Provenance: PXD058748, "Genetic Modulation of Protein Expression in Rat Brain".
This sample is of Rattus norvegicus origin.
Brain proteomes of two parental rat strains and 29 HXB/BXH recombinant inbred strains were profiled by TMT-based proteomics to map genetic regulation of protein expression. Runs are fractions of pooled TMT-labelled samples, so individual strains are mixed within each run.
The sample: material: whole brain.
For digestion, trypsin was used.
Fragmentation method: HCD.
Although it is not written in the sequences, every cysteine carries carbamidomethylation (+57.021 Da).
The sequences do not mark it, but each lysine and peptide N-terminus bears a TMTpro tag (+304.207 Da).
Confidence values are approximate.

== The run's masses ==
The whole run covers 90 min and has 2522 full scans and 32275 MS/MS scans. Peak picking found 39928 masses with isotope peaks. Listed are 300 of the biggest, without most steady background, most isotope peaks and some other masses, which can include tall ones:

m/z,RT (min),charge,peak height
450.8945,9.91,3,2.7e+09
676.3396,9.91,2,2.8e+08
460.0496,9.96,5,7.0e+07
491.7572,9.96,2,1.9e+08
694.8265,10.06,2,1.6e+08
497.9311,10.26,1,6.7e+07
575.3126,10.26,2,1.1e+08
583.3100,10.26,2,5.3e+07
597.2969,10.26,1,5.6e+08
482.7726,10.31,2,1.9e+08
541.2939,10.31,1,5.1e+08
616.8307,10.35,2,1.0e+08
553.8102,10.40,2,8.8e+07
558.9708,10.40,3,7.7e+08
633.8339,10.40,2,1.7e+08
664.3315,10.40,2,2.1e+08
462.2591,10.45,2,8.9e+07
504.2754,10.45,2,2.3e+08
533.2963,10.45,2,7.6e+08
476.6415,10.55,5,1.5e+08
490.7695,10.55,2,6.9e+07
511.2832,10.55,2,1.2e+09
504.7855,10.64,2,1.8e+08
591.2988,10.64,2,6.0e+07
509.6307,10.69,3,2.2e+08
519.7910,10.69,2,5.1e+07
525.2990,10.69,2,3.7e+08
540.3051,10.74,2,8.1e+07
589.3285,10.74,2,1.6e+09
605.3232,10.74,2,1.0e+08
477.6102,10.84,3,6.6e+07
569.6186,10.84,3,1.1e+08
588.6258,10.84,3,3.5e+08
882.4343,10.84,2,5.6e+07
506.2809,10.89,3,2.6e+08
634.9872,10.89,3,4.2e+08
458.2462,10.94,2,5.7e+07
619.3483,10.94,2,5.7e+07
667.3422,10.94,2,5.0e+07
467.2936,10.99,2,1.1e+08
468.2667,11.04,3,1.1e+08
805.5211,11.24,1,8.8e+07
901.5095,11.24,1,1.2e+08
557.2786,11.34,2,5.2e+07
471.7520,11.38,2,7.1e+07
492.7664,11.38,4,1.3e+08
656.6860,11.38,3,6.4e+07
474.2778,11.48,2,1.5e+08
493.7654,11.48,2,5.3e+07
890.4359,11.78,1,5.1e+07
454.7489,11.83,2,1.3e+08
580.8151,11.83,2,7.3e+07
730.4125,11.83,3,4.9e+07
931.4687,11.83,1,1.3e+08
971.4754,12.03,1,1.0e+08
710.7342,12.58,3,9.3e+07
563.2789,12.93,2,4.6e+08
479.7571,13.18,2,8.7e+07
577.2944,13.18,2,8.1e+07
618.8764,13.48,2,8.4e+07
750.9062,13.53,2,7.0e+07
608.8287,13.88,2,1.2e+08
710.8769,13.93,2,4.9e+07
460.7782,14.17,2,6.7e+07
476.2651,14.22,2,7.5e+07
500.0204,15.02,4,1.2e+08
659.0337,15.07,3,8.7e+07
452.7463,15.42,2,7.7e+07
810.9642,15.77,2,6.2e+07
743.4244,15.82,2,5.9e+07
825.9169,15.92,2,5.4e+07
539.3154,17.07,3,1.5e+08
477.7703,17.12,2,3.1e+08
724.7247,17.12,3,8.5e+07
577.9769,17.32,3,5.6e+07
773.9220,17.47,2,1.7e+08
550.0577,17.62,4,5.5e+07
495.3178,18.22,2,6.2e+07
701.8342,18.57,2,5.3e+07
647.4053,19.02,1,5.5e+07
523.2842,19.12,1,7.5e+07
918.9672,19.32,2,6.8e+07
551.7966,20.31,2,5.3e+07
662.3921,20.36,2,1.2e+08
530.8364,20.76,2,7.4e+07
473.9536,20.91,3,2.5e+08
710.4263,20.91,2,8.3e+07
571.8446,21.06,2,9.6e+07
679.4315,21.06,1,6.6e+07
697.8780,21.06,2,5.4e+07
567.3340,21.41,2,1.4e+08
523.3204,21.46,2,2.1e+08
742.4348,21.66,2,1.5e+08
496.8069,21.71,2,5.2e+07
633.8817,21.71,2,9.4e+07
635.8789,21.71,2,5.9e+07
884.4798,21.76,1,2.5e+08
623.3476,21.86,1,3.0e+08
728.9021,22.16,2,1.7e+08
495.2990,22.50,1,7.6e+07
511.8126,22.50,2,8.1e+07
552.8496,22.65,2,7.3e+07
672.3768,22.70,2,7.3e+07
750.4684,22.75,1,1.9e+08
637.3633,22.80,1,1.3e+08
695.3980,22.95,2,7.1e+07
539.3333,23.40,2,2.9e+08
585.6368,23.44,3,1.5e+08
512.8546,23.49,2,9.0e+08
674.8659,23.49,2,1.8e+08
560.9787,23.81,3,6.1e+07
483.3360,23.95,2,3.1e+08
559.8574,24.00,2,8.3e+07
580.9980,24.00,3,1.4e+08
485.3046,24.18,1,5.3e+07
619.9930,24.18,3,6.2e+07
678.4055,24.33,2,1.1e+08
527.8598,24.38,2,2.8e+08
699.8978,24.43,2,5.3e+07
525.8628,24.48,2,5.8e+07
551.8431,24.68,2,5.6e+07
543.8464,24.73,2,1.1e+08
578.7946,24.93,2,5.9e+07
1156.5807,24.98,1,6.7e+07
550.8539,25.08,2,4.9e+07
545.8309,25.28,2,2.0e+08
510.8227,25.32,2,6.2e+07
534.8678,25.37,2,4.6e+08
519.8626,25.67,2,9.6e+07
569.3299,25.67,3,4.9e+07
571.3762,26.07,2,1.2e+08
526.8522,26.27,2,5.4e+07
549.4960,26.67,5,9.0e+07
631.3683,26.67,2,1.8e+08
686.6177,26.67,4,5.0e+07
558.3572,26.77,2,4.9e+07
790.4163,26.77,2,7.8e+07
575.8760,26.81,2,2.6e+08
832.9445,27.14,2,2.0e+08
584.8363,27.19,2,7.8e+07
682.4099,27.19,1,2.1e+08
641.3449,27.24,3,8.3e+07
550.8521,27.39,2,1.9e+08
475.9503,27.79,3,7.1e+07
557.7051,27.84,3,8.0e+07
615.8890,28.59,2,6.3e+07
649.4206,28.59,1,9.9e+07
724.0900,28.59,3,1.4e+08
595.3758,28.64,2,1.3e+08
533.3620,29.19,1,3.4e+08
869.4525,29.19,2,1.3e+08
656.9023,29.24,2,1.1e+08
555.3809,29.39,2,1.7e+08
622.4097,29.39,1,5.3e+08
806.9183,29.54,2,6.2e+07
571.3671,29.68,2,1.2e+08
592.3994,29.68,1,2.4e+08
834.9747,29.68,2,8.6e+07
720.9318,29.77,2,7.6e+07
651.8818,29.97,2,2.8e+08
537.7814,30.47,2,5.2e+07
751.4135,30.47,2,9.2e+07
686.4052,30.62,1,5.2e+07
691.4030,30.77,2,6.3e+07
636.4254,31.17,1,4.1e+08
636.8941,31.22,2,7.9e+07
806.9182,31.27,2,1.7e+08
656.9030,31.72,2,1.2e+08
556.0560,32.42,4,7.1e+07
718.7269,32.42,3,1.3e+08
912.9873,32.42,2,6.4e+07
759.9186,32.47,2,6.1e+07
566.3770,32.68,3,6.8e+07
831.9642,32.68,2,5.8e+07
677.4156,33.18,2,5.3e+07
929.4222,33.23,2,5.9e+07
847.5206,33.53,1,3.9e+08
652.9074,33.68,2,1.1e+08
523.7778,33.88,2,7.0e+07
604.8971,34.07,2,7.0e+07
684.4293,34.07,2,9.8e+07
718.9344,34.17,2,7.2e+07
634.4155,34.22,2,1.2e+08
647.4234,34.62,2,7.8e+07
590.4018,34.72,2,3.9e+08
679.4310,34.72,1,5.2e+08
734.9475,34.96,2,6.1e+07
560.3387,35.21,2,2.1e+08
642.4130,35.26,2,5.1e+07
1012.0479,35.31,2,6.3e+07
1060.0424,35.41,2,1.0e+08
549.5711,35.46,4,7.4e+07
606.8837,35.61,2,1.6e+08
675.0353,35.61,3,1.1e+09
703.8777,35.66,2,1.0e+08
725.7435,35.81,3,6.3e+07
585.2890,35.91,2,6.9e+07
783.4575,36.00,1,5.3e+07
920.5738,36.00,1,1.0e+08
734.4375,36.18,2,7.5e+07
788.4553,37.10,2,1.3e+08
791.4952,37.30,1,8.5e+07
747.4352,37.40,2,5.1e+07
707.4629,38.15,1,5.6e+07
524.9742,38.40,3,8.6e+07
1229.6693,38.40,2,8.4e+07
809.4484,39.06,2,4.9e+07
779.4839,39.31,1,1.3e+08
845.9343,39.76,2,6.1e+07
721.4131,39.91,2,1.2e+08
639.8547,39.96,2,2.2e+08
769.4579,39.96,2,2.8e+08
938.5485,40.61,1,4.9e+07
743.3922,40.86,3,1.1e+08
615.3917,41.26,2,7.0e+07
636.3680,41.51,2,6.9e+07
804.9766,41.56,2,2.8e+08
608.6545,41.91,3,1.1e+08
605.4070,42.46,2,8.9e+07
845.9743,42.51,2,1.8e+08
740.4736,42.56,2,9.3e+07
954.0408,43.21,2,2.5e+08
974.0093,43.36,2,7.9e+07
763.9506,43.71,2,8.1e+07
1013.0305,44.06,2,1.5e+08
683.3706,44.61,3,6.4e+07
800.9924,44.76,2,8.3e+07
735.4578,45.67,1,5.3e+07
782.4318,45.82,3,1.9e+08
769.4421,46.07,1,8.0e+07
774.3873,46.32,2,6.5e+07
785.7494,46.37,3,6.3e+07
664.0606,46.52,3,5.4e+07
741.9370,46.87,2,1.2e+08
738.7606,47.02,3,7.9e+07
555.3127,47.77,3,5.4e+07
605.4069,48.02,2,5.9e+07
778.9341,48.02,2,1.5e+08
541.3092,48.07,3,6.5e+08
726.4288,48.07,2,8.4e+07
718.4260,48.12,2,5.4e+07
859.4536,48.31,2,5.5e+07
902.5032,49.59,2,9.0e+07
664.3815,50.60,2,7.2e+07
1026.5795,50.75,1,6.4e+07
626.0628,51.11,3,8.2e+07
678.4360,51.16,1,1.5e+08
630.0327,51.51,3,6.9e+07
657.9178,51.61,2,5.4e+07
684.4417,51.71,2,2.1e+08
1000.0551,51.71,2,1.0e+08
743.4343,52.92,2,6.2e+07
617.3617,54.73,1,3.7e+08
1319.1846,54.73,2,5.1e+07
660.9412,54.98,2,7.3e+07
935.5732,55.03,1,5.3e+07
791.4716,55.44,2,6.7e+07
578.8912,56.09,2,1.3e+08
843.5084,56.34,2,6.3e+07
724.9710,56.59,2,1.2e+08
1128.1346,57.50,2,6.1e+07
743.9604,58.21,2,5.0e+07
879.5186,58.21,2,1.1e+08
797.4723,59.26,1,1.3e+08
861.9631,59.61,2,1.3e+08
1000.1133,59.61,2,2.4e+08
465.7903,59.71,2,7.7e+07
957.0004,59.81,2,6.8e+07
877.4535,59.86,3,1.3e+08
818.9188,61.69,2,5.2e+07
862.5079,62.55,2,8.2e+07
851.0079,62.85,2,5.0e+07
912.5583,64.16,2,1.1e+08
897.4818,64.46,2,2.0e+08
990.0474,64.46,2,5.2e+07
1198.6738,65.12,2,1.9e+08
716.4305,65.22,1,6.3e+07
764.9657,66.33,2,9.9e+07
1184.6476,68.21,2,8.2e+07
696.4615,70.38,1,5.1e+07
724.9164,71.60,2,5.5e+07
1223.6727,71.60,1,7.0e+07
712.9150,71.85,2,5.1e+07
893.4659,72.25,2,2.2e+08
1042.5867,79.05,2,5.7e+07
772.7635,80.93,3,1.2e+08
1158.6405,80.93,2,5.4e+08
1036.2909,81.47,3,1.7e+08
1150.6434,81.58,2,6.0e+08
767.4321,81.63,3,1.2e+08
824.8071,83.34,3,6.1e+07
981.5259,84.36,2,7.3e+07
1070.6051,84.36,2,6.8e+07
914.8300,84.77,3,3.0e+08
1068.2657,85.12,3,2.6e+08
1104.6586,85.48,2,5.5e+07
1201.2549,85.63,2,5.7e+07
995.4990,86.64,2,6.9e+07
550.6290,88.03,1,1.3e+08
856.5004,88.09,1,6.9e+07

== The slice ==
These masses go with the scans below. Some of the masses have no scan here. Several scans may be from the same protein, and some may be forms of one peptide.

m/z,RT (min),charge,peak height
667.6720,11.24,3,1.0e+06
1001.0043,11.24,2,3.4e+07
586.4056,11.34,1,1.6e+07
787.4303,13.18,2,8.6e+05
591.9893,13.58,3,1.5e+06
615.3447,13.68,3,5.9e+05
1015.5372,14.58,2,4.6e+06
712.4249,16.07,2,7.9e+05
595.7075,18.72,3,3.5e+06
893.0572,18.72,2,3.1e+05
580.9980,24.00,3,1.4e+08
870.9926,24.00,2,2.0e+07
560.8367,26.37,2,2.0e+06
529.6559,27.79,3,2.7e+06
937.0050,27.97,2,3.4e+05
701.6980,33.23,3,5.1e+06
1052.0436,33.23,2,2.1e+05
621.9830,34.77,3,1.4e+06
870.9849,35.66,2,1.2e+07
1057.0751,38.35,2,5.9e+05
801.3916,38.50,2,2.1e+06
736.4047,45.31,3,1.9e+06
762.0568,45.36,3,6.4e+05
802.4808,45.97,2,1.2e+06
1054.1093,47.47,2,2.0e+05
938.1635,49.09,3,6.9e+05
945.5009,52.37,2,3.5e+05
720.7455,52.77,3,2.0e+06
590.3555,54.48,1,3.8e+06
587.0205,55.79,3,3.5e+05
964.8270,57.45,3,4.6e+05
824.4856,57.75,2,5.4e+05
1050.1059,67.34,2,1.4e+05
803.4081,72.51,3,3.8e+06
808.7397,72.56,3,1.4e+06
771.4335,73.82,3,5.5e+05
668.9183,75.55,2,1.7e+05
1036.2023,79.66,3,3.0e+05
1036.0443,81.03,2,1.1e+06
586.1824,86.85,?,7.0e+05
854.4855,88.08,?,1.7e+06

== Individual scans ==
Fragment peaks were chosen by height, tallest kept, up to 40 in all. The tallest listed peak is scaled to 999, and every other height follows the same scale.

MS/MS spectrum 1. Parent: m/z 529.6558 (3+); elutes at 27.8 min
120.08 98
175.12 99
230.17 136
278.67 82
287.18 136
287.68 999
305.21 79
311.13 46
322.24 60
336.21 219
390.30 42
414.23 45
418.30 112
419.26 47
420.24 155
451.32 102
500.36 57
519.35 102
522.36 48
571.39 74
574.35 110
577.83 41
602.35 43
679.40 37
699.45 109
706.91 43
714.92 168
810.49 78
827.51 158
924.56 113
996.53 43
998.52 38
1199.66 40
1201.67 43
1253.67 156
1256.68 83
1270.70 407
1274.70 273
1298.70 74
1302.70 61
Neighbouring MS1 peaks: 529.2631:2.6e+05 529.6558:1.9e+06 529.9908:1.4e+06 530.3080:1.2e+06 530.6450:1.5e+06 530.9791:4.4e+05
Peak labels:
  451.32 y1
  522.36 y2
  418.30 b1
  519.35 b2
  390.30 a1
  120.08 F immonium
  305.21 whole tag
Peptide call: LTFRENAK
P(correct): 60%
Next best: none

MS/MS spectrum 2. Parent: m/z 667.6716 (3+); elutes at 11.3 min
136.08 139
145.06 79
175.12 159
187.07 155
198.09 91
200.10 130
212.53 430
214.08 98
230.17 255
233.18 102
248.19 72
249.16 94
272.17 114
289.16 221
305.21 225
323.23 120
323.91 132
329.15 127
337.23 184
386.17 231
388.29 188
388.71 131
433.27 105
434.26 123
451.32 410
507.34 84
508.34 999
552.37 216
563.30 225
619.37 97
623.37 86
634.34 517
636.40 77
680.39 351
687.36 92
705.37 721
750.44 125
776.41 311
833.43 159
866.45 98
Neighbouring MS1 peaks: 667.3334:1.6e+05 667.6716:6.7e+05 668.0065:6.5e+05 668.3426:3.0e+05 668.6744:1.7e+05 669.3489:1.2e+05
Peak labels:
  451.32 y1
  508.34 y2
  623.37 y3
  680.39 y4
  866.45 y6
  434.26 b1
  563.30 b2
  634.34 b3
  705.37 b4
  776.41 b5
  833.43 b6
  687.36 b4-H2O
  145.06 int GS
  187.07 int GE
  200.10 int AAG
  305.21 whole tag
Peptide call: EEAAAGSGSAGEGDGK
P(correct): 99%
Next best: none

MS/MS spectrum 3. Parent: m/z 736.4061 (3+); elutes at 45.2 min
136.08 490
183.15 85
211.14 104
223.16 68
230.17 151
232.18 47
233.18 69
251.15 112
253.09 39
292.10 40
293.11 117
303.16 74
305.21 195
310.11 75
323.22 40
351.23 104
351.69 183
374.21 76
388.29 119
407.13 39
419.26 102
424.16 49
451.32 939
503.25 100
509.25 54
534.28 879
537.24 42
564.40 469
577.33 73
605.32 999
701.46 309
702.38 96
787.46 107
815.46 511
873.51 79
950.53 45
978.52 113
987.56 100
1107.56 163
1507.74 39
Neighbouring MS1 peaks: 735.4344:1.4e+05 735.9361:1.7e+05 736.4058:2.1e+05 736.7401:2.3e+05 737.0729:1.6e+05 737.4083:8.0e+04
Peak labels:
  451.32 y1
  564.40 y2
  701.46 y3
  351.23 y3 2+
  873.51 y5
  987.56 y6
  419.26 b1
  534.28 b2
  605.32 b3
  702.38 b4
  815.46 b5
  978.52 b6
  1107.56 b7
  577.33 a3
  787.46 a5
  950.53 a6
  183.15 int PL-CO
  211.14 int PL
  223.16 int HL-CO
  251.15 int HL
  253.09 int DH
  293.11 int YE
  310.11 int GDH
  374.21 int PLY
  424.16 int NGDH
  503.25 int PLYE
  136.08 Y immonium
  305.21 whole tag
Peptide call: NDAPLYEINGDHLK
P(correct): 99%
Next best: none

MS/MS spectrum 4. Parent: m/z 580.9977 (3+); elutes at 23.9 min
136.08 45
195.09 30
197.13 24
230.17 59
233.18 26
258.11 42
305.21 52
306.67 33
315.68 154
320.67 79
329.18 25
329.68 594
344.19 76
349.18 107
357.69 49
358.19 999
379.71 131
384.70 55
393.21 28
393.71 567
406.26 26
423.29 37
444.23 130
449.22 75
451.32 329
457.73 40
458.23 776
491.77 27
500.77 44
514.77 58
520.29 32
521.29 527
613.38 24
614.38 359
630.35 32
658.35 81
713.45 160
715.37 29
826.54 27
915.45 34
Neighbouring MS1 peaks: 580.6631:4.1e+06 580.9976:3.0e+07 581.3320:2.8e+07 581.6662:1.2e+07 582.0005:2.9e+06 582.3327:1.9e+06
Peak labels:
  451.32 y1
  614.38 y2
  713.45 y3
  826.54 y4
  406.26 b1
  521.29 b2
  658.35 b3
  329.68 b3 2+
  715.37 b4
  358.19 b4 2+
  393.71 b5 2+
  915.45 b6
  458.23 b6 2+
  514.77 b7 2+
  320.67 b3-H2O 2+
  349.18 b4-H2O 2+
  384.70 b5-H2O 2+
  449.22 b6-H2O 2+
  630.35 a3
  195.09 int HG
  258.11 int GAE
  136.08 Y immonium
  305.21 whole tag
Peptide call: TDHGAEIVYK
P(correct): 99%
Next best: none

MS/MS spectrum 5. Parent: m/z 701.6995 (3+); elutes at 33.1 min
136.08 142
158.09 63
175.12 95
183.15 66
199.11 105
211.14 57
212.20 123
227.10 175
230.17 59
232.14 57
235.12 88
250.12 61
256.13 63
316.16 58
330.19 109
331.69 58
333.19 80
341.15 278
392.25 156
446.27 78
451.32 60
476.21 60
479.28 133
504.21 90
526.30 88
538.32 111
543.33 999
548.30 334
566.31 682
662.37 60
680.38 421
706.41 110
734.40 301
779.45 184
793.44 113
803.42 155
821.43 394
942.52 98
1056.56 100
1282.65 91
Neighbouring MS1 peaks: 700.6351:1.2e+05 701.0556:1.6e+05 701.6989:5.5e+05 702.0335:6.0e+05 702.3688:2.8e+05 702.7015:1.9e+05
Peak labels:
  175.12 y1
  232.14 y2
  333.19 y3
  446.27 y4
  543.33 y5
  680.38 y6
  779.45 y7
  942.52 y8
  1056.56 y9
  1282.65 y11
  392.25 b1
  479.28 b2
  566.31 b3
  734.40 b5
  821.43 b6
  158.09 y1-NH3
  316.16 y3-NH3
  526.30 y5-NH3
  662.37 y6-H2O
  331.69 y6-H2O 2+
  548.30 b3-H2O
  803.42 b6-H2O
  538.32 a3
  706.41 a5
  793.44 a6
  183.15 int PL-CO
  199.11 int PE-CO
  211.14 int PL
  227.10 int PE
  235.12 int HP
  256.13 int SPA
  341.15 int PEN
  504.21 int PENY
  136.08 Y immonium
Peptide call: SSSPASPENYVHPLTGR
P(correct): 99%
Next best: none

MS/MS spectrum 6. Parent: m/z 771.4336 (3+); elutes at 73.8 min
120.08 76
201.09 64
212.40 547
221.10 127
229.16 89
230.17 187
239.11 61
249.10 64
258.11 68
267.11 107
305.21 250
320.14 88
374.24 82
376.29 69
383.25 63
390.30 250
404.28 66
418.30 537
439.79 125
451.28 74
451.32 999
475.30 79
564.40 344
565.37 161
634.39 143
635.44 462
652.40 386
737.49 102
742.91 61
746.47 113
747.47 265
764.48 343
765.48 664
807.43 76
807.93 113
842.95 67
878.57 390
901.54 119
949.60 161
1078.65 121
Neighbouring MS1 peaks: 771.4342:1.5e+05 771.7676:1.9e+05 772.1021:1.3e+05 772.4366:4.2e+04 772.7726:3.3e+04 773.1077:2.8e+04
Peak labels:
  451.32 y1
  564.40 y2
  635.44 y3
  764.48 y4
  901.54 y5
  451.28 y5 2+
  418.30 b1
  565.37 b2
  652.40 b3
  765.48 b4
  878.57 b5
  949.60 b6
  1078.65 b7
  746.47 y4-H2O
  634.39 b3-H2O
  747.47 b4-H2O
  390.30 a1
  737.49 a4
  201.09 int AE
  239.11 int HE-CO
  249.10 int HE-H2O
  258.11 int AEG
  267.11 int HE
  120.08 F immonium
  305.21 whole tag
Peptide call: IFSIIAEGEM[Oxidation]HEAIK
P(correct): 99%
Next best: none

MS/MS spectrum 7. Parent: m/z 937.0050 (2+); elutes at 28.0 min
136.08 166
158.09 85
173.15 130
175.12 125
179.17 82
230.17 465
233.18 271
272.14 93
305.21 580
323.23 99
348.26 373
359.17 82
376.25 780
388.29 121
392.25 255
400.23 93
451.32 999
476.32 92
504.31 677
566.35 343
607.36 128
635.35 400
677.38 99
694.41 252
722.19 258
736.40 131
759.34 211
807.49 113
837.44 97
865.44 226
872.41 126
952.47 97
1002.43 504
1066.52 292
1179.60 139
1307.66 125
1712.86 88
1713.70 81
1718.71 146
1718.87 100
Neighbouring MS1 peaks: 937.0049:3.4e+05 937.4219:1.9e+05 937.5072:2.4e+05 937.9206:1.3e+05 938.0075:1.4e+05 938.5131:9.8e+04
Peak labels:
  451.32 y1
  566.35 y2
  694.41 y3
  807.49 y4
  376.25 b1
  504.31 b2
  635.35 b3
  736.40 b4
  865.44 b5
  952.47 b6
  1066.52 b7
  1179.60 b8
  1307.66 b9
  677.38 y3-NH3
  348.26 a1
  476.32 a2
  607.36 a3
  837.44 a5
  305.21 whole tag
Peptide call: AQMTESNLQDK
P(correct): 99%
Next best: none

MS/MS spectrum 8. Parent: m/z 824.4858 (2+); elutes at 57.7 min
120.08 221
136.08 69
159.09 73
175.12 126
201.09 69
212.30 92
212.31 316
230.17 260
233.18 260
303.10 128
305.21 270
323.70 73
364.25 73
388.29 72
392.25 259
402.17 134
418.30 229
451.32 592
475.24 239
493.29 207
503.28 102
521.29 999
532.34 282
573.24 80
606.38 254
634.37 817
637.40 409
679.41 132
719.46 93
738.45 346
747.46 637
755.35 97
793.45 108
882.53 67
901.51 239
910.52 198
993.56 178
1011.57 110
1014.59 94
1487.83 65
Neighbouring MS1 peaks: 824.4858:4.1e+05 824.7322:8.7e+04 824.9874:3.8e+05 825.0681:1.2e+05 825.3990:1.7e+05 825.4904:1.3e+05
Peak labels:
  451.32 y1
  637.40 y2
  738.45 y3
  901.51 y4
  1014.59 y5
  392.25 b1
  521.29 b2
  634.37 b3
  747.46 b4
  910.52 b5
  1011.57 b6
  503.28 b2-H2O
  993.56 b6-H2O
  364.25 a1
  493.29 a2
  606.38 a3
  719.46 a4
  882.53 a5
  136.08 Y immonium
  159.09 W immonium
  305.21 whole tag
Peptide call: SEIIYTWK
P(correct): 99%
Next best: none

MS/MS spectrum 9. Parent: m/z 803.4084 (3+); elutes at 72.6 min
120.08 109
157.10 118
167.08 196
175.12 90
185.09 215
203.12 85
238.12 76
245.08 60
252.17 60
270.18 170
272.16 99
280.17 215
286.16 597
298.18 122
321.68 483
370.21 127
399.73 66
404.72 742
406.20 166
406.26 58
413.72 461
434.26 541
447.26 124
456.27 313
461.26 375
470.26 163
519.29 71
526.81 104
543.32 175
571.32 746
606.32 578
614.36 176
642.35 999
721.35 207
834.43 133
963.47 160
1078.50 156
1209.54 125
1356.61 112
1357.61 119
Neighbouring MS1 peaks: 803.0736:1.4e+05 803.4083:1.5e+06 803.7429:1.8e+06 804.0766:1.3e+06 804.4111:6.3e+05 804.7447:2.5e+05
Peak labels:
  175.12 y1
  406.20 y4
  519.29 y5
  606.32 y6
  721.35 y7
  834.43 y8
  963.47 y9
  1078.50 y10
  1209.54 y11
  1356.61 y12
  434.26 b1
  571.32 b2
  286.16 b2 2+
  642.35 b3
  321.68 b3 2+
  370.21 b4 2+
  413.72 b5 2+
  470.26 b6 2+
  526.81 b7 2+
  404.72 b5-H2O 2+
  461.26 b6-H2O 2+
  406.26 a1
  543.32 a2
  614.36 a3
  157.10 int PS-CO
  167.08 int PS-H2O
  185.09 int PS
  245.08 int DE
  280.17 int PSI-H2O
  298.18 int PSI
  120.08 F immonium
  1357.61 y12 M+1
Peptide call: EHAPSIIFMDEIDSIGSSR
P(correct): 99%
Next best: none

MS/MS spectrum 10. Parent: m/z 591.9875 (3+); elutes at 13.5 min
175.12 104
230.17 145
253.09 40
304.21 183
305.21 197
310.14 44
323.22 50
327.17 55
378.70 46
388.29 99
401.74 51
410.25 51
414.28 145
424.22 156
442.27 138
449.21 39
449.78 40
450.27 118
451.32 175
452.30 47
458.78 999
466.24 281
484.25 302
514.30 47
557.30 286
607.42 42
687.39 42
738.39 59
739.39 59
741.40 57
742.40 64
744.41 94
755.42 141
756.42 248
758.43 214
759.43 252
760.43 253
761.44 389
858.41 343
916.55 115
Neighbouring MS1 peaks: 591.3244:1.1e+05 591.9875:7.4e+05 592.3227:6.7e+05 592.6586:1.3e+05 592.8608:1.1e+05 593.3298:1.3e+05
Peak labels:
  451.32 y1
  607.42 y2
  304.21 y2 2+
  410.25 y4 2+
  916.55 y5
  458.78 y5 2+
  442.27 b1
  557.30 b2
  858.41 b4
  401.74 y4-NH3 2+
  449.78 y5-H2O 2+
  450.27 y5-NH3 2+
  414.28 a1
  310.14 int DPP
  466.24 int PPDR
  305.21 whole tag
Peptide call: HDWDPPDRK
P(correct): 99%
Next best: none

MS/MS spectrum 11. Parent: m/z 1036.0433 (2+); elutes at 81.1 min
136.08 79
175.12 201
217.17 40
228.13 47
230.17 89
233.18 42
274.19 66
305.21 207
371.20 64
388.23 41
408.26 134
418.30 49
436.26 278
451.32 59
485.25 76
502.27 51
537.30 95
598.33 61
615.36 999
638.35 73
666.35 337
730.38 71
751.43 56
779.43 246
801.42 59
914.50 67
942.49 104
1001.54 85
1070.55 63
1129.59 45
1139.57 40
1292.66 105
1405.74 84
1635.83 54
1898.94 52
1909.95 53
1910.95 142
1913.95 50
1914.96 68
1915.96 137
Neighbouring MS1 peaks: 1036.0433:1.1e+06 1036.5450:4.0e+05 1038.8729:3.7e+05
Peak labels:
  175.12 y1
  274.19 y2
  388.23 y3
  502.27 y4
  615.36 y5
  730.38 y6
  801.42 y7
  914.50 y8
  1001.54 y9
  1129.59 y10
  1292.66 y11
  1405.74 y12
  1635.83 y14
  436.26 b1
  537.30 b2
  666.35 b3
  779.43 b4
  942.49 b5
  1070.55 b6
  371.20 y3-NH3
  485.25 y4-NH3
  598.33 y5-NH3
  1139.57 b7-H2O
  408.26 a1
  638.35 a3
  751.43 a4
  228.13 int LN
  136.08 Y immonium
  305.21 whole tag
Peptide call: MTELYQSLADLNNVR
P(correct): 99%
Next best: none

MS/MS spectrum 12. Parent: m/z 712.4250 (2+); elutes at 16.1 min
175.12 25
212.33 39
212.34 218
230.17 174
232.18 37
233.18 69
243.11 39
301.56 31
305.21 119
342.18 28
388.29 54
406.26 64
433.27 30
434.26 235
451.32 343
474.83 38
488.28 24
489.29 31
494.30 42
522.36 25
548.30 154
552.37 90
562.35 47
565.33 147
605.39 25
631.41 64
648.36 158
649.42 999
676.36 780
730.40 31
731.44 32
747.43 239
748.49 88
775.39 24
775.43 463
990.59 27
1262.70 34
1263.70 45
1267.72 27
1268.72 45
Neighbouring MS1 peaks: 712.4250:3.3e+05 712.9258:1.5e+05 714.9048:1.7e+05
Peak labels:
  451.32 y1
  552.37 y2
  649.42 y3
  748.49 y4
  990.59 y6
  434.26 b1
  548.30 b2
  676.36 b3
  775.43 b4
  631.41 y3-H2O
  406.26 a1
  648.36 a3
  747.43 a4
  243.11 int NQ
  342.18 int NQV
  305.21 whole tag
Peptide call: ENQVPTK
P(correct): 98%
Next best: none

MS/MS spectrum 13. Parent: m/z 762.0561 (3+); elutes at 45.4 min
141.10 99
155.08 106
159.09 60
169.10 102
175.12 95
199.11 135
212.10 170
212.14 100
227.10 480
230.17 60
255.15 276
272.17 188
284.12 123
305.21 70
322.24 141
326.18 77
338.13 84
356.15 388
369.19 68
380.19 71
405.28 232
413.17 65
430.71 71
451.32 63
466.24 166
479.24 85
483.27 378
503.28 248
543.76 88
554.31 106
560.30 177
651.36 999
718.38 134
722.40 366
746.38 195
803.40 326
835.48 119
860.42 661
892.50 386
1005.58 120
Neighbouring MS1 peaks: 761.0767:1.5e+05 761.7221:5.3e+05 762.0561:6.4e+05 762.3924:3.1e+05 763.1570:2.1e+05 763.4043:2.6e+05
Peak labels:
  175.12 y1
  272.17 y2
  483.27 y4
  554.31 y5
  651.36 y6
  326.18 y6 2+
  722.40 y7
  835.48 y8
  892.50 y9
  1005.58 y10
  255.15 y2-NH3
  369.19 y3-NH3
  466.24 y4-NH3
  503.28 b2-CH4SO
  560.30 b3-CH4SO
  746.38 b4-CH4SO
  803.40 b5-CH4SO
  860.42 b6-CH4SO
  141.10 int AP-CO
  155.08 int GP
  169.10 int AP
  199.11 int PE-CO
  212.10 int PN
  227.10 int PE
  284.12 int GPE
  338.13 int PEE-H2O
  356.15 int PEE
  380.19 int PAPN
  413.17 int GPEE
  159.09 W immonium
  305.21 whole tag
Peptide call: M[Oxidation]DGWGGPEELGLAPAPNPR
P(correct): 90%
Next best: none

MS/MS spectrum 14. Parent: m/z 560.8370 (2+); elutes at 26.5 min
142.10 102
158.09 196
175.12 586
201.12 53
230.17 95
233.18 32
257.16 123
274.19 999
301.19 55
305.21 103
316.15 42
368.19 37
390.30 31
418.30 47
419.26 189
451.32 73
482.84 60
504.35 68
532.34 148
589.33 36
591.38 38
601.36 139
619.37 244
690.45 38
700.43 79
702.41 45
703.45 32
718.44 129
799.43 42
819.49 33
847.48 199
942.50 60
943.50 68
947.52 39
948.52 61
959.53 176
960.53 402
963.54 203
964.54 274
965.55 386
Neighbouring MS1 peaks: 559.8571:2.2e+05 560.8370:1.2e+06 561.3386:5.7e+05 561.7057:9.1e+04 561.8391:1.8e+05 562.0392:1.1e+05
Peak labels:
  175.12 y1
  274.19 y2
  589.33 y5
  702.41 y6
  419.26 b1
  532.34 b2
  619.37 b3
  718.44 b4
  847.48 b5
  158.09 y1-NH3
  257.16 y2-NH3
  601.36 b3-H2O
  700.43 b4-H2O
  504.35 a2
  591.38 a3
  690.45 a4
  819.49 a5
  201.12 int LS
  316.15 int SVE
  305.21 whole tag
Peptide call: NLSVEVR
P(correct): 85%
Next best: none

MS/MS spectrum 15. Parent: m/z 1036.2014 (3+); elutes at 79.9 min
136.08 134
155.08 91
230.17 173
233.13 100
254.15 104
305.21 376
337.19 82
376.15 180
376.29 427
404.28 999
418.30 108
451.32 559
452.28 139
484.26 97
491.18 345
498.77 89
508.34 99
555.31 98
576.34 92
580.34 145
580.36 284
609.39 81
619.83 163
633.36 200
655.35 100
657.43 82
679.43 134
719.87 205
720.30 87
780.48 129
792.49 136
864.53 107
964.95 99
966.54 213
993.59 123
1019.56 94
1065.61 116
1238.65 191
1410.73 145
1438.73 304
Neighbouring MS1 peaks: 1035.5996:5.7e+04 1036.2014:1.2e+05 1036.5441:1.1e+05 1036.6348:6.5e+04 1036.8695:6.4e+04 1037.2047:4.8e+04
Peak labels:
  451.32 y1
  580.36 y2
  679.43 y3
  780.48 y4
  966.54 y6
  1065.61 y7
  576.34 b2
  498.77 b6 2+
  555.31 b7 2+
  1238.65 b8
  619.83 b8 2+
  655.35 b9 2+
  1438.73 b10
  719.87 b10 2+
  964.95 b14 2+
  1410.73 a10
  376.15 int PYD
  491.18 int PYDD
  136.08 Y immonium
  305.21 whole tag
Peptide call: RDFMAALEAEPYDDIVGETVEK
P(correct): 99%
Next best: none

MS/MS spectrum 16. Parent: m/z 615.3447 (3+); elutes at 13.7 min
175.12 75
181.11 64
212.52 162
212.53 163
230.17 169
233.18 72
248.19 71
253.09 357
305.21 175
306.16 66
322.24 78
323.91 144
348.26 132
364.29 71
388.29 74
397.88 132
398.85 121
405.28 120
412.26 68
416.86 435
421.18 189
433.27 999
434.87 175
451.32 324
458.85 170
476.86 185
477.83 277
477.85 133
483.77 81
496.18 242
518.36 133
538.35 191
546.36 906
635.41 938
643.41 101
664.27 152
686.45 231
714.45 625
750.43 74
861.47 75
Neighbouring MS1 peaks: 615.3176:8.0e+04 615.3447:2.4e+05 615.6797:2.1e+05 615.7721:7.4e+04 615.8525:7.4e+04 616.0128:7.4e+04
Peak labels:
  451.32 y1
  538.35 y2
  635.41 y3
  750.43 y4
  433.27 b1
  546.36 b2
  643.41 b3
  714.45 b4
  483.77 b6 2+
  861.47 y5-NH3
  405.28 a1
  518.36 a2
  686.45 a4
  253.09 int HD
  306.16 int PAH
  421.18 int PAHD
  496.18 int HDQD
  664.27 int PAHDQD
  305.21 whole tag
Peptide call: QLPAHDQDPSK
P(correct): 99%
Next best: none

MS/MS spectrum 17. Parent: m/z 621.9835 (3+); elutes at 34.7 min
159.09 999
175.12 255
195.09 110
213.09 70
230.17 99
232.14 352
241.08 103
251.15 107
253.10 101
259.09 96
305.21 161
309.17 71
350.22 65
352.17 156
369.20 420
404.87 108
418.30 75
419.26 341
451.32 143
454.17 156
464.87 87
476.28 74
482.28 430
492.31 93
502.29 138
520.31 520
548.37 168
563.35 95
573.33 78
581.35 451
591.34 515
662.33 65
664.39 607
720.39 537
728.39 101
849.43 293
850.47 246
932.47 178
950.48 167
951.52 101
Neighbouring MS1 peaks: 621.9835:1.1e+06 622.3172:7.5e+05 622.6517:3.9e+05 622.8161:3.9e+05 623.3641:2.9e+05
Peak labels:
  175.12 y1
  232.14 y2
  369.20 y3
  482.28 y4
  581.35 y5
  728.39 y6
  419.26 b1
  520.31 b2
  591.34 b3
  720.39 b4
  849.43 b5
  950.48 b6
  352.17 y3-NH3
  664.39 y6-CH4SO
  850.47 y7-CH4SO
  951.52 y8-CH4SO
  502.29 b2-H2O
  573.33 b3-H2O
  932.47 b6-H2O
  492.31 a2
  563.35 a3
  195.09 int HG
  241.08 int EE-H2O
  251.15 int IH
  259.09 int EE
  350.22 int VIH
  159.09 W immonium
  305.21 whole tag
Peptide call: NTAEETWM[Oxidation]VIHGR
P(correct): 99%
Next best: none

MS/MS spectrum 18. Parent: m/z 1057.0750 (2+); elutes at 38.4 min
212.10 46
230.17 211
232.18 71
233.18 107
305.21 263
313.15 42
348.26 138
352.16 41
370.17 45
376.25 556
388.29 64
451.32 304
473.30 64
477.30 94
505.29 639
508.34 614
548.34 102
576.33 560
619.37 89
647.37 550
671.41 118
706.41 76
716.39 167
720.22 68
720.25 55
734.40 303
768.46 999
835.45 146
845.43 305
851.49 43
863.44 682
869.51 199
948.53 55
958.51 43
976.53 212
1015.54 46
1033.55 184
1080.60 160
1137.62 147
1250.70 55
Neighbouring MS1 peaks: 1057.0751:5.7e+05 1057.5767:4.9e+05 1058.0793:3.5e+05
Peak labels:
  451.32 y1
  508.34 y2
  671.41 y3
  768.46 y4
  869.51 y5
  1080.60 y7
  1137.62 y8
  1250.70 y9
  376.25 b1
  505.29 b2
  576.33 b3
  647.37 b4
  734.40 b5
  863.44 b6
  976.53 b7
  1033.55 b8
  851.49 y5-H2O
  716.39 b5-H2O
  845.43 b6-H2O
  958.51 b7-H2O
  1015.54 b8-H2O
  348.26 a1
  477.30 a2
  548.34 a3
  619.37 a4
  706.41 a5
  835.45 a6
  948.53 a7
  212.10 int PN
  313.15 int PNT
  370.17 int GPNT
  305.21 whole tag
Peptide call: AEAASELGPNTPYGK
P(correct): 99%
Next best: none

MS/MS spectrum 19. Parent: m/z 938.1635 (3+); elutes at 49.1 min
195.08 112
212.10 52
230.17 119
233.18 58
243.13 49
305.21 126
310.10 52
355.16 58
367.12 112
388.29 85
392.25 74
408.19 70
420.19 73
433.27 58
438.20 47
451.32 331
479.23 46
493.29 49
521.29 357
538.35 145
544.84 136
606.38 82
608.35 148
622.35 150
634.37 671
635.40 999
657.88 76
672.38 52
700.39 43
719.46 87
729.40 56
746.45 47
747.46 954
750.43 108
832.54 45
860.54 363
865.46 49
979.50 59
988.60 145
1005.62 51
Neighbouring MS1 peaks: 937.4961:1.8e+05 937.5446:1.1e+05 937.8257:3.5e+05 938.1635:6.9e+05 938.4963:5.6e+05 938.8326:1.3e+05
Peak labels:
  451.32 y1
  538.35 y2
  635.40 y3
  750.43 y4
  865.46 y5
  979.50 y6
  392.25 b1
  521.29 b2
  634.37 b3
  747.46 b4
  860.54 b5
  988.60 b6
  493.29 a2
  606.38 a3
  719.46 a4
  832.54 a5
  243.13 int EL
  305.21 whole tag
Peptide call: SELLIQM[Oxidation]DGVGGALENDDPSK
P(correct): 90%
Next best: none

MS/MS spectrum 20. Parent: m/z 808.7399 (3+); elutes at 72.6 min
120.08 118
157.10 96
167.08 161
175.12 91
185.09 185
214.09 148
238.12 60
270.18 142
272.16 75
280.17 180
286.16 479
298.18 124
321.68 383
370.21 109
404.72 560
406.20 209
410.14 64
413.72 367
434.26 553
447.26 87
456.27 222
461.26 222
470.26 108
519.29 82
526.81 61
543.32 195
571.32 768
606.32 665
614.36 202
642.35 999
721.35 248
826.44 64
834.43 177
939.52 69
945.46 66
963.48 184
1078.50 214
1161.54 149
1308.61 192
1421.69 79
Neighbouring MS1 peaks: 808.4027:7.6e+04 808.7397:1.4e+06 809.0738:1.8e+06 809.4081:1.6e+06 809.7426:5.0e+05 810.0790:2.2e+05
Relative to scan 9, the neutral mass is about 15.99 Da heavier. Recurring here: scan 9's y1, y4, y5, y6, y7, y8, y9 and y10.
Peak labels:
  175.12 y1
  406.20 y4
  519.29 y5
  606.32 y6
  721.35 y7
  834.43 y8
  963.48 y9
  1078.50 y10
  434.26 b1
  571.32 b2
  286.16 b2 2+
  642.35 b3
  321.68 b3 2+
  370.21 b4 2+
  826.44 b5
  413.72 b5 2+
  939.52 b6
  470.26 b6 2+
  526.81 b7 2+
  945.46 y9-H2O
  1161.54 y11-CH4SO
  1308.61 y12-CH4SO
  1421.69 y13-CH4SO
  404.72 b5-H2O 2+
  461.26 b6-H2O 2+
  543.32 a2
  614.36 a3
  157.10 int PS-CO
  167.08 int PS-H2O
  185.09 int PS
  280.17 int PSI-H2O
  298.18 int PSI
  410.14 int FM[Oxidation]D
  120.08 F immonium
Peptide call: EHAPSIIFM[Oxidation]DEIDSIGSSR
P(correct): 99%
Next best: none

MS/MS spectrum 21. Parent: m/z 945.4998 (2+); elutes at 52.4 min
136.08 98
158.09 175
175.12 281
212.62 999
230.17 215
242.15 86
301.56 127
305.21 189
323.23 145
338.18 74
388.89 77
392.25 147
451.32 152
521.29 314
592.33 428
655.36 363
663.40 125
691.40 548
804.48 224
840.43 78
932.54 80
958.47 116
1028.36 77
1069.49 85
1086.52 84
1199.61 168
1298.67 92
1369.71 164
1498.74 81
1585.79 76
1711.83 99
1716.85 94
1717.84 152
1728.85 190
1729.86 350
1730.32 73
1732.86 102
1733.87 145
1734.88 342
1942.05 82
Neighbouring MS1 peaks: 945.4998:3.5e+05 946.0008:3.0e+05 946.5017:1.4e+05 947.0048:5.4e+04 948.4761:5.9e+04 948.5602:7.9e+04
Peak labels:
  175.12 y1
  338.18 y2
  655.36 y5
  958.47 y8
  1086.52 y9
  1199.61 y10
  1298.67 y11
  1369.71 y12
  1498.74 y13
  392.25 b1
  521.29 b2
  592.33 b3
  691.40 b4
  804.48 b5
  932.54 b6
  158.09 y1-NH3
  1069.49 y9-NH3
  663.40 a4
  242.15 int LQ
  136.08 Y immonium
  305.21 whole tag
Peptide call: SEAVLQSSEFAVYR
P(correct): 99%
Next best: none

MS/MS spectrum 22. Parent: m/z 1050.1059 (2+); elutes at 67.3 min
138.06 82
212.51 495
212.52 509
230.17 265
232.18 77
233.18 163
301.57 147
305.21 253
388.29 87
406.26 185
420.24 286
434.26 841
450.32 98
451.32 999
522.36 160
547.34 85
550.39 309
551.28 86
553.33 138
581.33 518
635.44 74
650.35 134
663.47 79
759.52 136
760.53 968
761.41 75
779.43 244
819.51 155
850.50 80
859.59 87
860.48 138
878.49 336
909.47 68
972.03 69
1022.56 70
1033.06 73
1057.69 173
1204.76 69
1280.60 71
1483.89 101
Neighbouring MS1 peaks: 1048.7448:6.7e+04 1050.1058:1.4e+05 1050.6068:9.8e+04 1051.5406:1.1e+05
Peak labels:
  451.32 y1
  522.36 y2
  635.44 y3
  420.24 b1
  551.28 b2
  650.35 b3
  909.47 b6
  1022.56 b7
  305.21 whole tag
Peptide call: DMVTTGLTGAVNLAK
P(correct): 99%
Next best: none

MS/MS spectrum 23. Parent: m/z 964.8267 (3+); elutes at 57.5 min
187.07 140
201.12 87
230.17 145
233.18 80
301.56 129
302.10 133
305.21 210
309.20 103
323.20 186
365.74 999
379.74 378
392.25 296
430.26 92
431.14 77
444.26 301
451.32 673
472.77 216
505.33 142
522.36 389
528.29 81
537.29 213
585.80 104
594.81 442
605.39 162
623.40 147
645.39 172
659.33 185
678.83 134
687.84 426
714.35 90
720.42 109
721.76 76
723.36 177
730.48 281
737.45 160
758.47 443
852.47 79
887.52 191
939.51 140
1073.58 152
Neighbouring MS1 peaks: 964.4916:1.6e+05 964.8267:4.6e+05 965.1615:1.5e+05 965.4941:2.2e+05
Peak labels:
  451.32 y1
  522.36 y2
  623.40 y3
  737.45 y4
  852.47 y5
  939.51 y6
  392.25 b1
  505.33 b2
  605.39 y3-H2O
  720.42 y4-NH3
  645.39 b4-CH4SO
  758.47 b5-CH4SO
  887.52 b6-CH4SO
  1073.58 b8-CH4SO
  302.10 int GED
  431.14 int EGED
  305.21 whole tag
Peptide call: SIM[Oxidation]GLEGEDEGAISMLSDNTAK
P(correct): 50%
Next best: SIMGLEGEDEGAISM[Oxidation]LSDNTAK, 40%

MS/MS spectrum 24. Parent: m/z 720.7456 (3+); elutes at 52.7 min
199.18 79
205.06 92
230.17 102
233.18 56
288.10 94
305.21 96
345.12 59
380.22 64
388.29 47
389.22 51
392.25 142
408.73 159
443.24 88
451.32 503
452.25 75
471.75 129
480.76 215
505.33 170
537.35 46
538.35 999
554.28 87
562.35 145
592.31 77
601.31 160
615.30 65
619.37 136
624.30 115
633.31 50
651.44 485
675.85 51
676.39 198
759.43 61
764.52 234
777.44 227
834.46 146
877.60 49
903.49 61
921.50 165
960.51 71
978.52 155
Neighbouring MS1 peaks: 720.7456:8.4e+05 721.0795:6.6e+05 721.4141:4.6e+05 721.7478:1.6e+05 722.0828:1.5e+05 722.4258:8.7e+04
Peak labels:
  451.32 y1
  538.35 y2
  408.73 y4 2+
  903.49 y5
  452.25 y5 2+
  960.51 y6
  480.76 y6 2+
  392.25 b1
  443.24 y5-H2O 2+
  471.75 y6-H2O 2+
Peptide call: SRVQIGVVGGSDYSK
P(correct): 30%
Next best: none

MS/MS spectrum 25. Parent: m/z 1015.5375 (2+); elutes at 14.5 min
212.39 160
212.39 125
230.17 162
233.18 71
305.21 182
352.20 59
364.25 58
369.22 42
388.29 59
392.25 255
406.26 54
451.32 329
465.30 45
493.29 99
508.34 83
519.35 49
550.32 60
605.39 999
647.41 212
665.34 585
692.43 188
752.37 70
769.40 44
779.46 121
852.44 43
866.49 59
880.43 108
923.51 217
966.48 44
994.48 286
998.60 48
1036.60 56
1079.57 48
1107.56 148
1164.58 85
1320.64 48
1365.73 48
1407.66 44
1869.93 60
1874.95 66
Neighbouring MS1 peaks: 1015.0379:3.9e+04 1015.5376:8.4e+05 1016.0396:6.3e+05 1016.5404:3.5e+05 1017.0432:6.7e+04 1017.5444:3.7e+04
Peak labels:
  451.32 y1
  508.34 y2
  605.39 y3
  692.43 y4
  779.46 y5
  866.49 y6
  923.51 y7
  1036.60 y8
  1365.73 y11
  392.25 b1
  493.29 b2
  550.32 b3
  665.34 b4
  752.37 b5
  880.43 b6
  994.48 b7
  1107.56 b8
  1164.58 b9
  1320.64 b11-H2O
  1407.66 b12-H2O
  364.25 a1
  465.30 a2
  852.44 a6
  966.48 a7
  1079.57 a8
  305.21 whole tag
Peptide call: STGDSQNLGSSSPGK
P(correct): 99%
Next best: none

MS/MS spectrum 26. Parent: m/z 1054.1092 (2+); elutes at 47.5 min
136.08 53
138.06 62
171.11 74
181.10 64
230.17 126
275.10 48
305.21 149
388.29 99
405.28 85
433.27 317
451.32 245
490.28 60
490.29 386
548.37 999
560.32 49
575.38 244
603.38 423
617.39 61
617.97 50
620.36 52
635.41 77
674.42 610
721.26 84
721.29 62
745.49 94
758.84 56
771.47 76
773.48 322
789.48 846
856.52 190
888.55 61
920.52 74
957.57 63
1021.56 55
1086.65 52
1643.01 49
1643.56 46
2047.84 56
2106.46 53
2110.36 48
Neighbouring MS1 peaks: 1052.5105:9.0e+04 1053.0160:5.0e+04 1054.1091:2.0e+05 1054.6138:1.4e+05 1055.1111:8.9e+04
Peak labels:
  451.32 y1
  548.37 y2
  635.41 y3
  789.48 y5
  888.55 y6
  1086.65 y8
  433.27 b1
  490.29 b2
  603.38 b3
  674.42 b4
  773.48 b5
  920.52 b6
  1021.56 b7
  617.39 y3-H2O
  771.47 y5-H2O
  856.52 b6-CH4SO
  957.57 b7-CH4SO
  405.28 a1
  575.38 a3
  745.49 a5
  171.11 int GI
  305.21 whole tag
Peptide call: QGIAVM[Oxidation]TPTVPGSPK
P(correct): 99%
Next best: none

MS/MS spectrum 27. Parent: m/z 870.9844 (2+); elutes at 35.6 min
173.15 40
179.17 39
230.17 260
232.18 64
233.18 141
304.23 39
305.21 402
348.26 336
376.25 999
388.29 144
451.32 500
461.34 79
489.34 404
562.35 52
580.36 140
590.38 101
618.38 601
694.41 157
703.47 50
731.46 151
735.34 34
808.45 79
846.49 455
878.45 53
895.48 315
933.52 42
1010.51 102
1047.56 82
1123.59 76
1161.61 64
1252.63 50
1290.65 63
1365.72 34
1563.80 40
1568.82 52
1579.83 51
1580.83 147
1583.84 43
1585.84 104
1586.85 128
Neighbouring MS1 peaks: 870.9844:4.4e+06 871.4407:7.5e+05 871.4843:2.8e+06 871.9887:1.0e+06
Peak labels:
  451.32 y1
  580.36 y2
  694.41 y3
  808.45 y4
  895.48 y5
  1010.51 y6
  1123.59 y7
  1252.63 y8
  1365.72 y9
  376.25 b1
  489.34 b2
  618.38 b3
  731.46 b4
  846.49 b5
  933.52 b6
  1047.56 b7
  1161.61 b8
  1290.65 b9
  562.35 y2-H2O
  878.45 y5-NH3
  348.26 a1
  461.34 a2
  590.38 a3
  703.47 a4
  305.21 whole tag
Peptide call: ALELDSNNEK
P(correct): 99%
Next best: none

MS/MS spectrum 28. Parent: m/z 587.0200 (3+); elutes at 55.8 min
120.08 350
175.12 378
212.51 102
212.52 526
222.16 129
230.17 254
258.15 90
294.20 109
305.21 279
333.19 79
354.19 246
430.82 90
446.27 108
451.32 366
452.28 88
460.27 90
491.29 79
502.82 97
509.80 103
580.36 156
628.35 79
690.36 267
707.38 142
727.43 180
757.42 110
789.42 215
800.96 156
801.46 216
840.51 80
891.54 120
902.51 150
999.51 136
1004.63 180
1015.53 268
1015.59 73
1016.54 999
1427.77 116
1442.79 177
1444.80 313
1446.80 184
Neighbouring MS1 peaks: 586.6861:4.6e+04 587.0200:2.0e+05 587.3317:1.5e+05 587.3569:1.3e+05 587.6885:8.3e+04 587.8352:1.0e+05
Peak labels:
  451.32 y1
  580.36 y2
  727.43 y3
  840.51 y4
  707.38 b3
  354.19 b3 2+
  460.27 b5 2+
  690.36 b3-NH3
  789.42 b4-NH3
  902.51 b5-NH3
  1015.59 b6-NH3
  120.08 F immonium
  305.21 whole tag
Peptide call: MRDVILFEK
P(correct): 99%
Next best: none

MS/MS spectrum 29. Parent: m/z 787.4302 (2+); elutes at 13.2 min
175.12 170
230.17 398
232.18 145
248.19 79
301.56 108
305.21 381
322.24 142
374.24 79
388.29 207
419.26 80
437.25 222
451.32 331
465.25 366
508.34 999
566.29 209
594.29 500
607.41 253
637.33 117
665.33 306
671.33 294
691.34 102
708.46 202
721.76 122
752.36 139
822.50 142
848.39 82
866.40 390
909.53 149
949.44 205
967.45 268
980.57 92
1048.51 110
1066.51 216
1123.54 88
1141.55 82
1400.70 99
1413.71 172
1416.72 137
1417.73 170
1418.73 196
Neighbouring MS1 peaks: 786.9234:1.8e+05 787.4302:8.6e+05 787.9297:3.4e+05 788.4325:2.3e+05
Peak labels:
  451.32 y1
  508.34 y2
  607.41 y3
  708.46 y4
  822.50 y5
  909.53 y6
  980.57 y7
  465.25 b1
  594.29 b2
  665.33 b3
  752.36 b4
  866.40 b5
  967.45 b6
  1066.51 b7
  1123.54 b8
  848.39 b5-H2O
  949.44 b6-H2O
  1048.51 b7-H2O
  437.25 a1
  566.29 a2
  637.33 a3
  305.21 whole tag
Peptide call: CEASNTVGK
P(correct): 99%
Next best: none

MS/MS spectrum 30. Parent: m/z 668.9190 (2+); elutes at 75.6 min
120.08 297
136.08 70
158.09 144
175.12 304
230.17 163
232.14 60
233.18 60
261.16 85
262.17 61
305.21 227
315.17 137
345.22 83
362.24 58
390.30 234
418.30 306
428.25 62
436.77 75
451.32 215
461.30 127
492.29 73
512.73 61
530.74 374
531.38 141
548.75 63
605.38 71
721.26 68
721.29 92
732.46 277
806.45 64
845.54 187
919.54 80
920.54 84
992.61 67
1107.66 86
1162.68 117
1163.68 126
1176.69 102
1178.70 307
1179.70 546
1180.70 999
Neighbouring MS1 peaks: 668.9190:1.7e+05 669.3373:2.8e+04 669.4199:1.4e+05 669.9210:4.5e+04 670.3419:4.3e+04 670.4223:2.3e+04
Peak labels:
  175.12 y1
  232.14 y2
  345.22 y3
  492.29 y4
  605.38 y5
  806.45 y7
  919.54 y8
  418.30 b1
  531.38 b2
  732.46 b4
  845.54 b5
  992.61 b6
  158.09 y1-NH3
  390.30 a1
  315.17 int ISN
  428.25 int ISNL
  120.08 F immonium
  305.21 whole tag
  920.54 y8 M+1
Peptide call: IISNLFLGR
P(correct): 99%
Next best: none

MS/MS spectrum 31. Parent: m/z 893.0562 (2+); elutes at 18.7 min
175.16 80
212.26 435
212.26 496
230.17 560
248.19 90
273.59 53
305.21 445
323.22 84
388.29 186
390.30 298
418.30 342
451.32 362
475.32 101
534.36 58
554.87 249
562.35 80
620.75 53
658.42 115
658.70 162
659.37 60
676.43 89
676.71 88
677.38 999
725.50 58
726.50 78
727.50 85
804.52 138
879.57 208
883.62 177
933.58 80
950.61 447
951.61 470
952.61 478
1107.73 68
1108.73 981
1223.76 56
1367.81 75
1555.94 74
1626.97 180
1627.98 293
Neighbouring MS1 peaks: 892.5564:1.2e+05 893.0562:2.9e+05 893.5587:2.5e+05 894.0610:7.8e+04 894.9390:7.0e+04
Peak labels:
  451.32 y1
  883.62 y2
  1108.73 y4
  554.87 y4 2+
  1223.76 y5
  1367.81 y7
  418.30 b1
  475.32 b2
  562.35 b3
  677.38 b4
  659.37 b4-H2O
  390.30 a1
  534.36 a3
  658.42 int PQK
  305.21 whole tag
Peptide call: LGSDPQKK
P(correct): 98%
Next best: none

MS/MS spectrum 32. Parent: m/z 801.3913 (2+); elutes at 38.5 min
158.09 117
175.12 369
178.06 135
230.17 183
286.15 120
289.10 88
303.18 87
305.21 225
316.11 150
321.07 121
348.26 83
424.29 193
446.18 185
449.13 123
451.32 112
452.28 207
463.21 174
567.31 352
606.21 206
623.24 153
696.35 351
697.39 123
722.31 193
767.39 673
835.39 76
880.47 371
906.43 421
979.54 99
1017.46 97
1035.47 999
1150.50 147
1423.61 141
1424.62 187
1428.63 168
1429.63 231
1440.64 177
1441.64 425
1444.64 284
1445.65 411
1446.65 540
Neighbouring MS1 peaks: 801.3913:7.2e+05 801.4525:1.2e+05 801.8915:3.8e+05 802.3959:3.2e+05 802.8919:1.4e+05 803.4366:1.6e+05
Peak labels:
  175.12 y1
  303.18 y2
  463.21 y3
  623.24 y4
  722.31 y5
  835.39 y6
  906.43 y7
  1035.47 y8
  1150.50 y9
  452.28 b1
  567.31 b2
  696.35 b3
  767.39 b4
  880.47 b5
  979.54 b6
  158.09 y1-NH3
  286.15 y2-NH3
  446.18 y3-NH3
  606.21 y4-NH3
  1017.46 y8-H2O
  424.29 a1
  289.10 int CQ
  316.11 int DEA
  321.07 int CC
  449.13 int CCQ
  305.21 whole tag
Peptide call: FDEAIVCCQR
P(correct): 99%
Next best: none

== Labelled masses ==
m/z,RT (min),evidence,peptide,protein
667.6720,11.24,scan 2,EEAAAGSGSAGEGDGK,Psmd3
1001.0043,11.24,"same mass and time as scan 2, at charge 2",EEAAAGSGSAGEGDGK,Psmd3
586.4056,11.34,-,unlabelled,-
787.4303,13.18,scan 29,CEASNTVGK,Cadm1
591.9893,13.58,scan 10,HDWDPPDRK,Sorbs2
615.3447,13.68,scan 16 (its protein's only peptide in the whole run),QLPAHDQDPSK,Tes (rests on one peptide)
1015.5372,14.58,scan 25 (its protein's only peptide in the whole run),STGDSQNLGSSSPGK,Gas7 (rests on one peptide)
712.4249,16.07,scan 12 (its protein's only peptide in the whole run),ENQVPTK,Apc (rests on one peptide)
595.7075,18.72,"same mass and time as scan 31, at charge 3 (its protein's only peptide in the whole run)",LGSDPQKK,Cndp2 (rests on one peptide)
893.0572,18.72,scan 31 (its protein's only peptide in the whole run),LGSDPQKK,Cndp2 (rests on one peptide)
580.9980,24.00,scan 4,TDHGAEIVYK,Mapt
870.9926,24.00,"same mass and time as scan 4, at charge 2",TDHGAEIVYK,Mapt
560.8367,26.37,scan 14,NLSVEVR,Syne1
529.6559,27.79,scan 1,LTFRENAK (uncertain),"Mapt, if the peptide is right"
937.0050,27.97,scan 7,AQMTESNLQDK,Syne1
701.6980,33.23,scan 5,SSSPASPENYVHPLTGR,Shank2
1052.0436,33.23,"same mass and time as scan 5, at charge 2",SSSPASPENYVHPLTGR,Shank2
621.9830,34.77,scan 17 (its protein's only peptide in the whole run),NTAEETWM[Oxidation]VIHGR,Cyb5b (rests on one peptide)
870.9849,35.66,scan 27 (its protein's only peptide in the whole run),ALELDSNNEK,Fkbp4 (rests on one peptide)
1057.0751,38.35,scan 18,AEAASELGPNTPYGK,Sh3glb2
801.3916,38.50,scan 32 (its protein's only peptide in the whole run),FDEAIVCCQR,Gpsm1 (rests on one peptide)
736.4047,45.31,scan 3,NDAPLYEINGDHLK,Gpc4
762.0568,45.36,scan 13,M[Oxidation]DGWGGPEELGLAPAPNPR,Shisa7
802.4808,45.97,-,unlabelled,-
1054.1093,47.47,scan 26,QGIAVM[Oxidation]TPTVPGSPK,Shank2
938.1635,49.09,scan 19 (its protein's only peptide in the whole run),SELLIQM[Oxidation]DGVGGALENDDPSK,Katnal1 (rests on one peptide)
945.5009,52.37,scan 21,SEAVLQSSEFAVYR,Dmd
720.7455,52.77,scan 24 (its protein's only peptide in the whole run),SRVQIGVVGGSDYSK (only a guess),"Pmm1, if the peptide is right (rests on one peptide)"
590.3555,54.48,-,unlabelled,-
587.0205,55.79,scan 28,MRDVILFEK,Plg
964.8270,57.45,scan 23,SIM[Oxidation]GLEGEDEGAISMLSDNTAK (site uncertain),Scfd1
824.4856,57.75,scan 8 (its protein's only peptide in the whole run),SEIIYTWK,Gabra6 (rests on one peptide)
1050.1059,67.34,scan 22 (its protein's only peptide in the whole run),DMVTTGLTGAVNLAK,Plin4 (rests on one peptide)
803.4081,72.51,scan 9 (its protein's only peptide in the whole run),EHAPSIIFMDEIDSIGSSR,Psmc5 (rests on one peptide)
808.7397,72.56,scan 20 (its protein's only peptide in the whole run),EHAPSIIFM[Oxidation]DEIDSIGSSR,Psmc5 (rests on one peptide)
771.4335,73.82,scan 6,IFSIIAEGEM[Oxidation]HEAIK,Ipo5
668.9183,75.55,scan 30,IISNLFLGR,Myo18a
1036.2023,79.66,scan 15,RDFMAALEAEPYDDIVGETVEK,Map4
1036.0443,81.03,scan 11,MTELYQSLADLNNVR,Dmd
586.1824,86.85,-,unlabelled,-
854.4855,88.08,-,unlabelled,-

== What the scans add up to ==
- Scans 5 and 26: 2 peptides of SH3 and multiple ankyrin repeat domains protein 2 (Shank2, Q9QX74). These scans cover residues 445-459 and 817-833 of its 1474 residues.
- Scans 7 and 14: 2 peptides of Spectrin repeat containing nuclear envelope protein 1 (Syne1, A0ABK0LEP2). These scans cover residues 327-337 and 586-592 of its 8820 residues.
- Scans 11 and 21: 2 peptides of Dystrophin (Dmd, P11530). These scans cover residues 739-752 and 3080-3094 of its 3677 residues.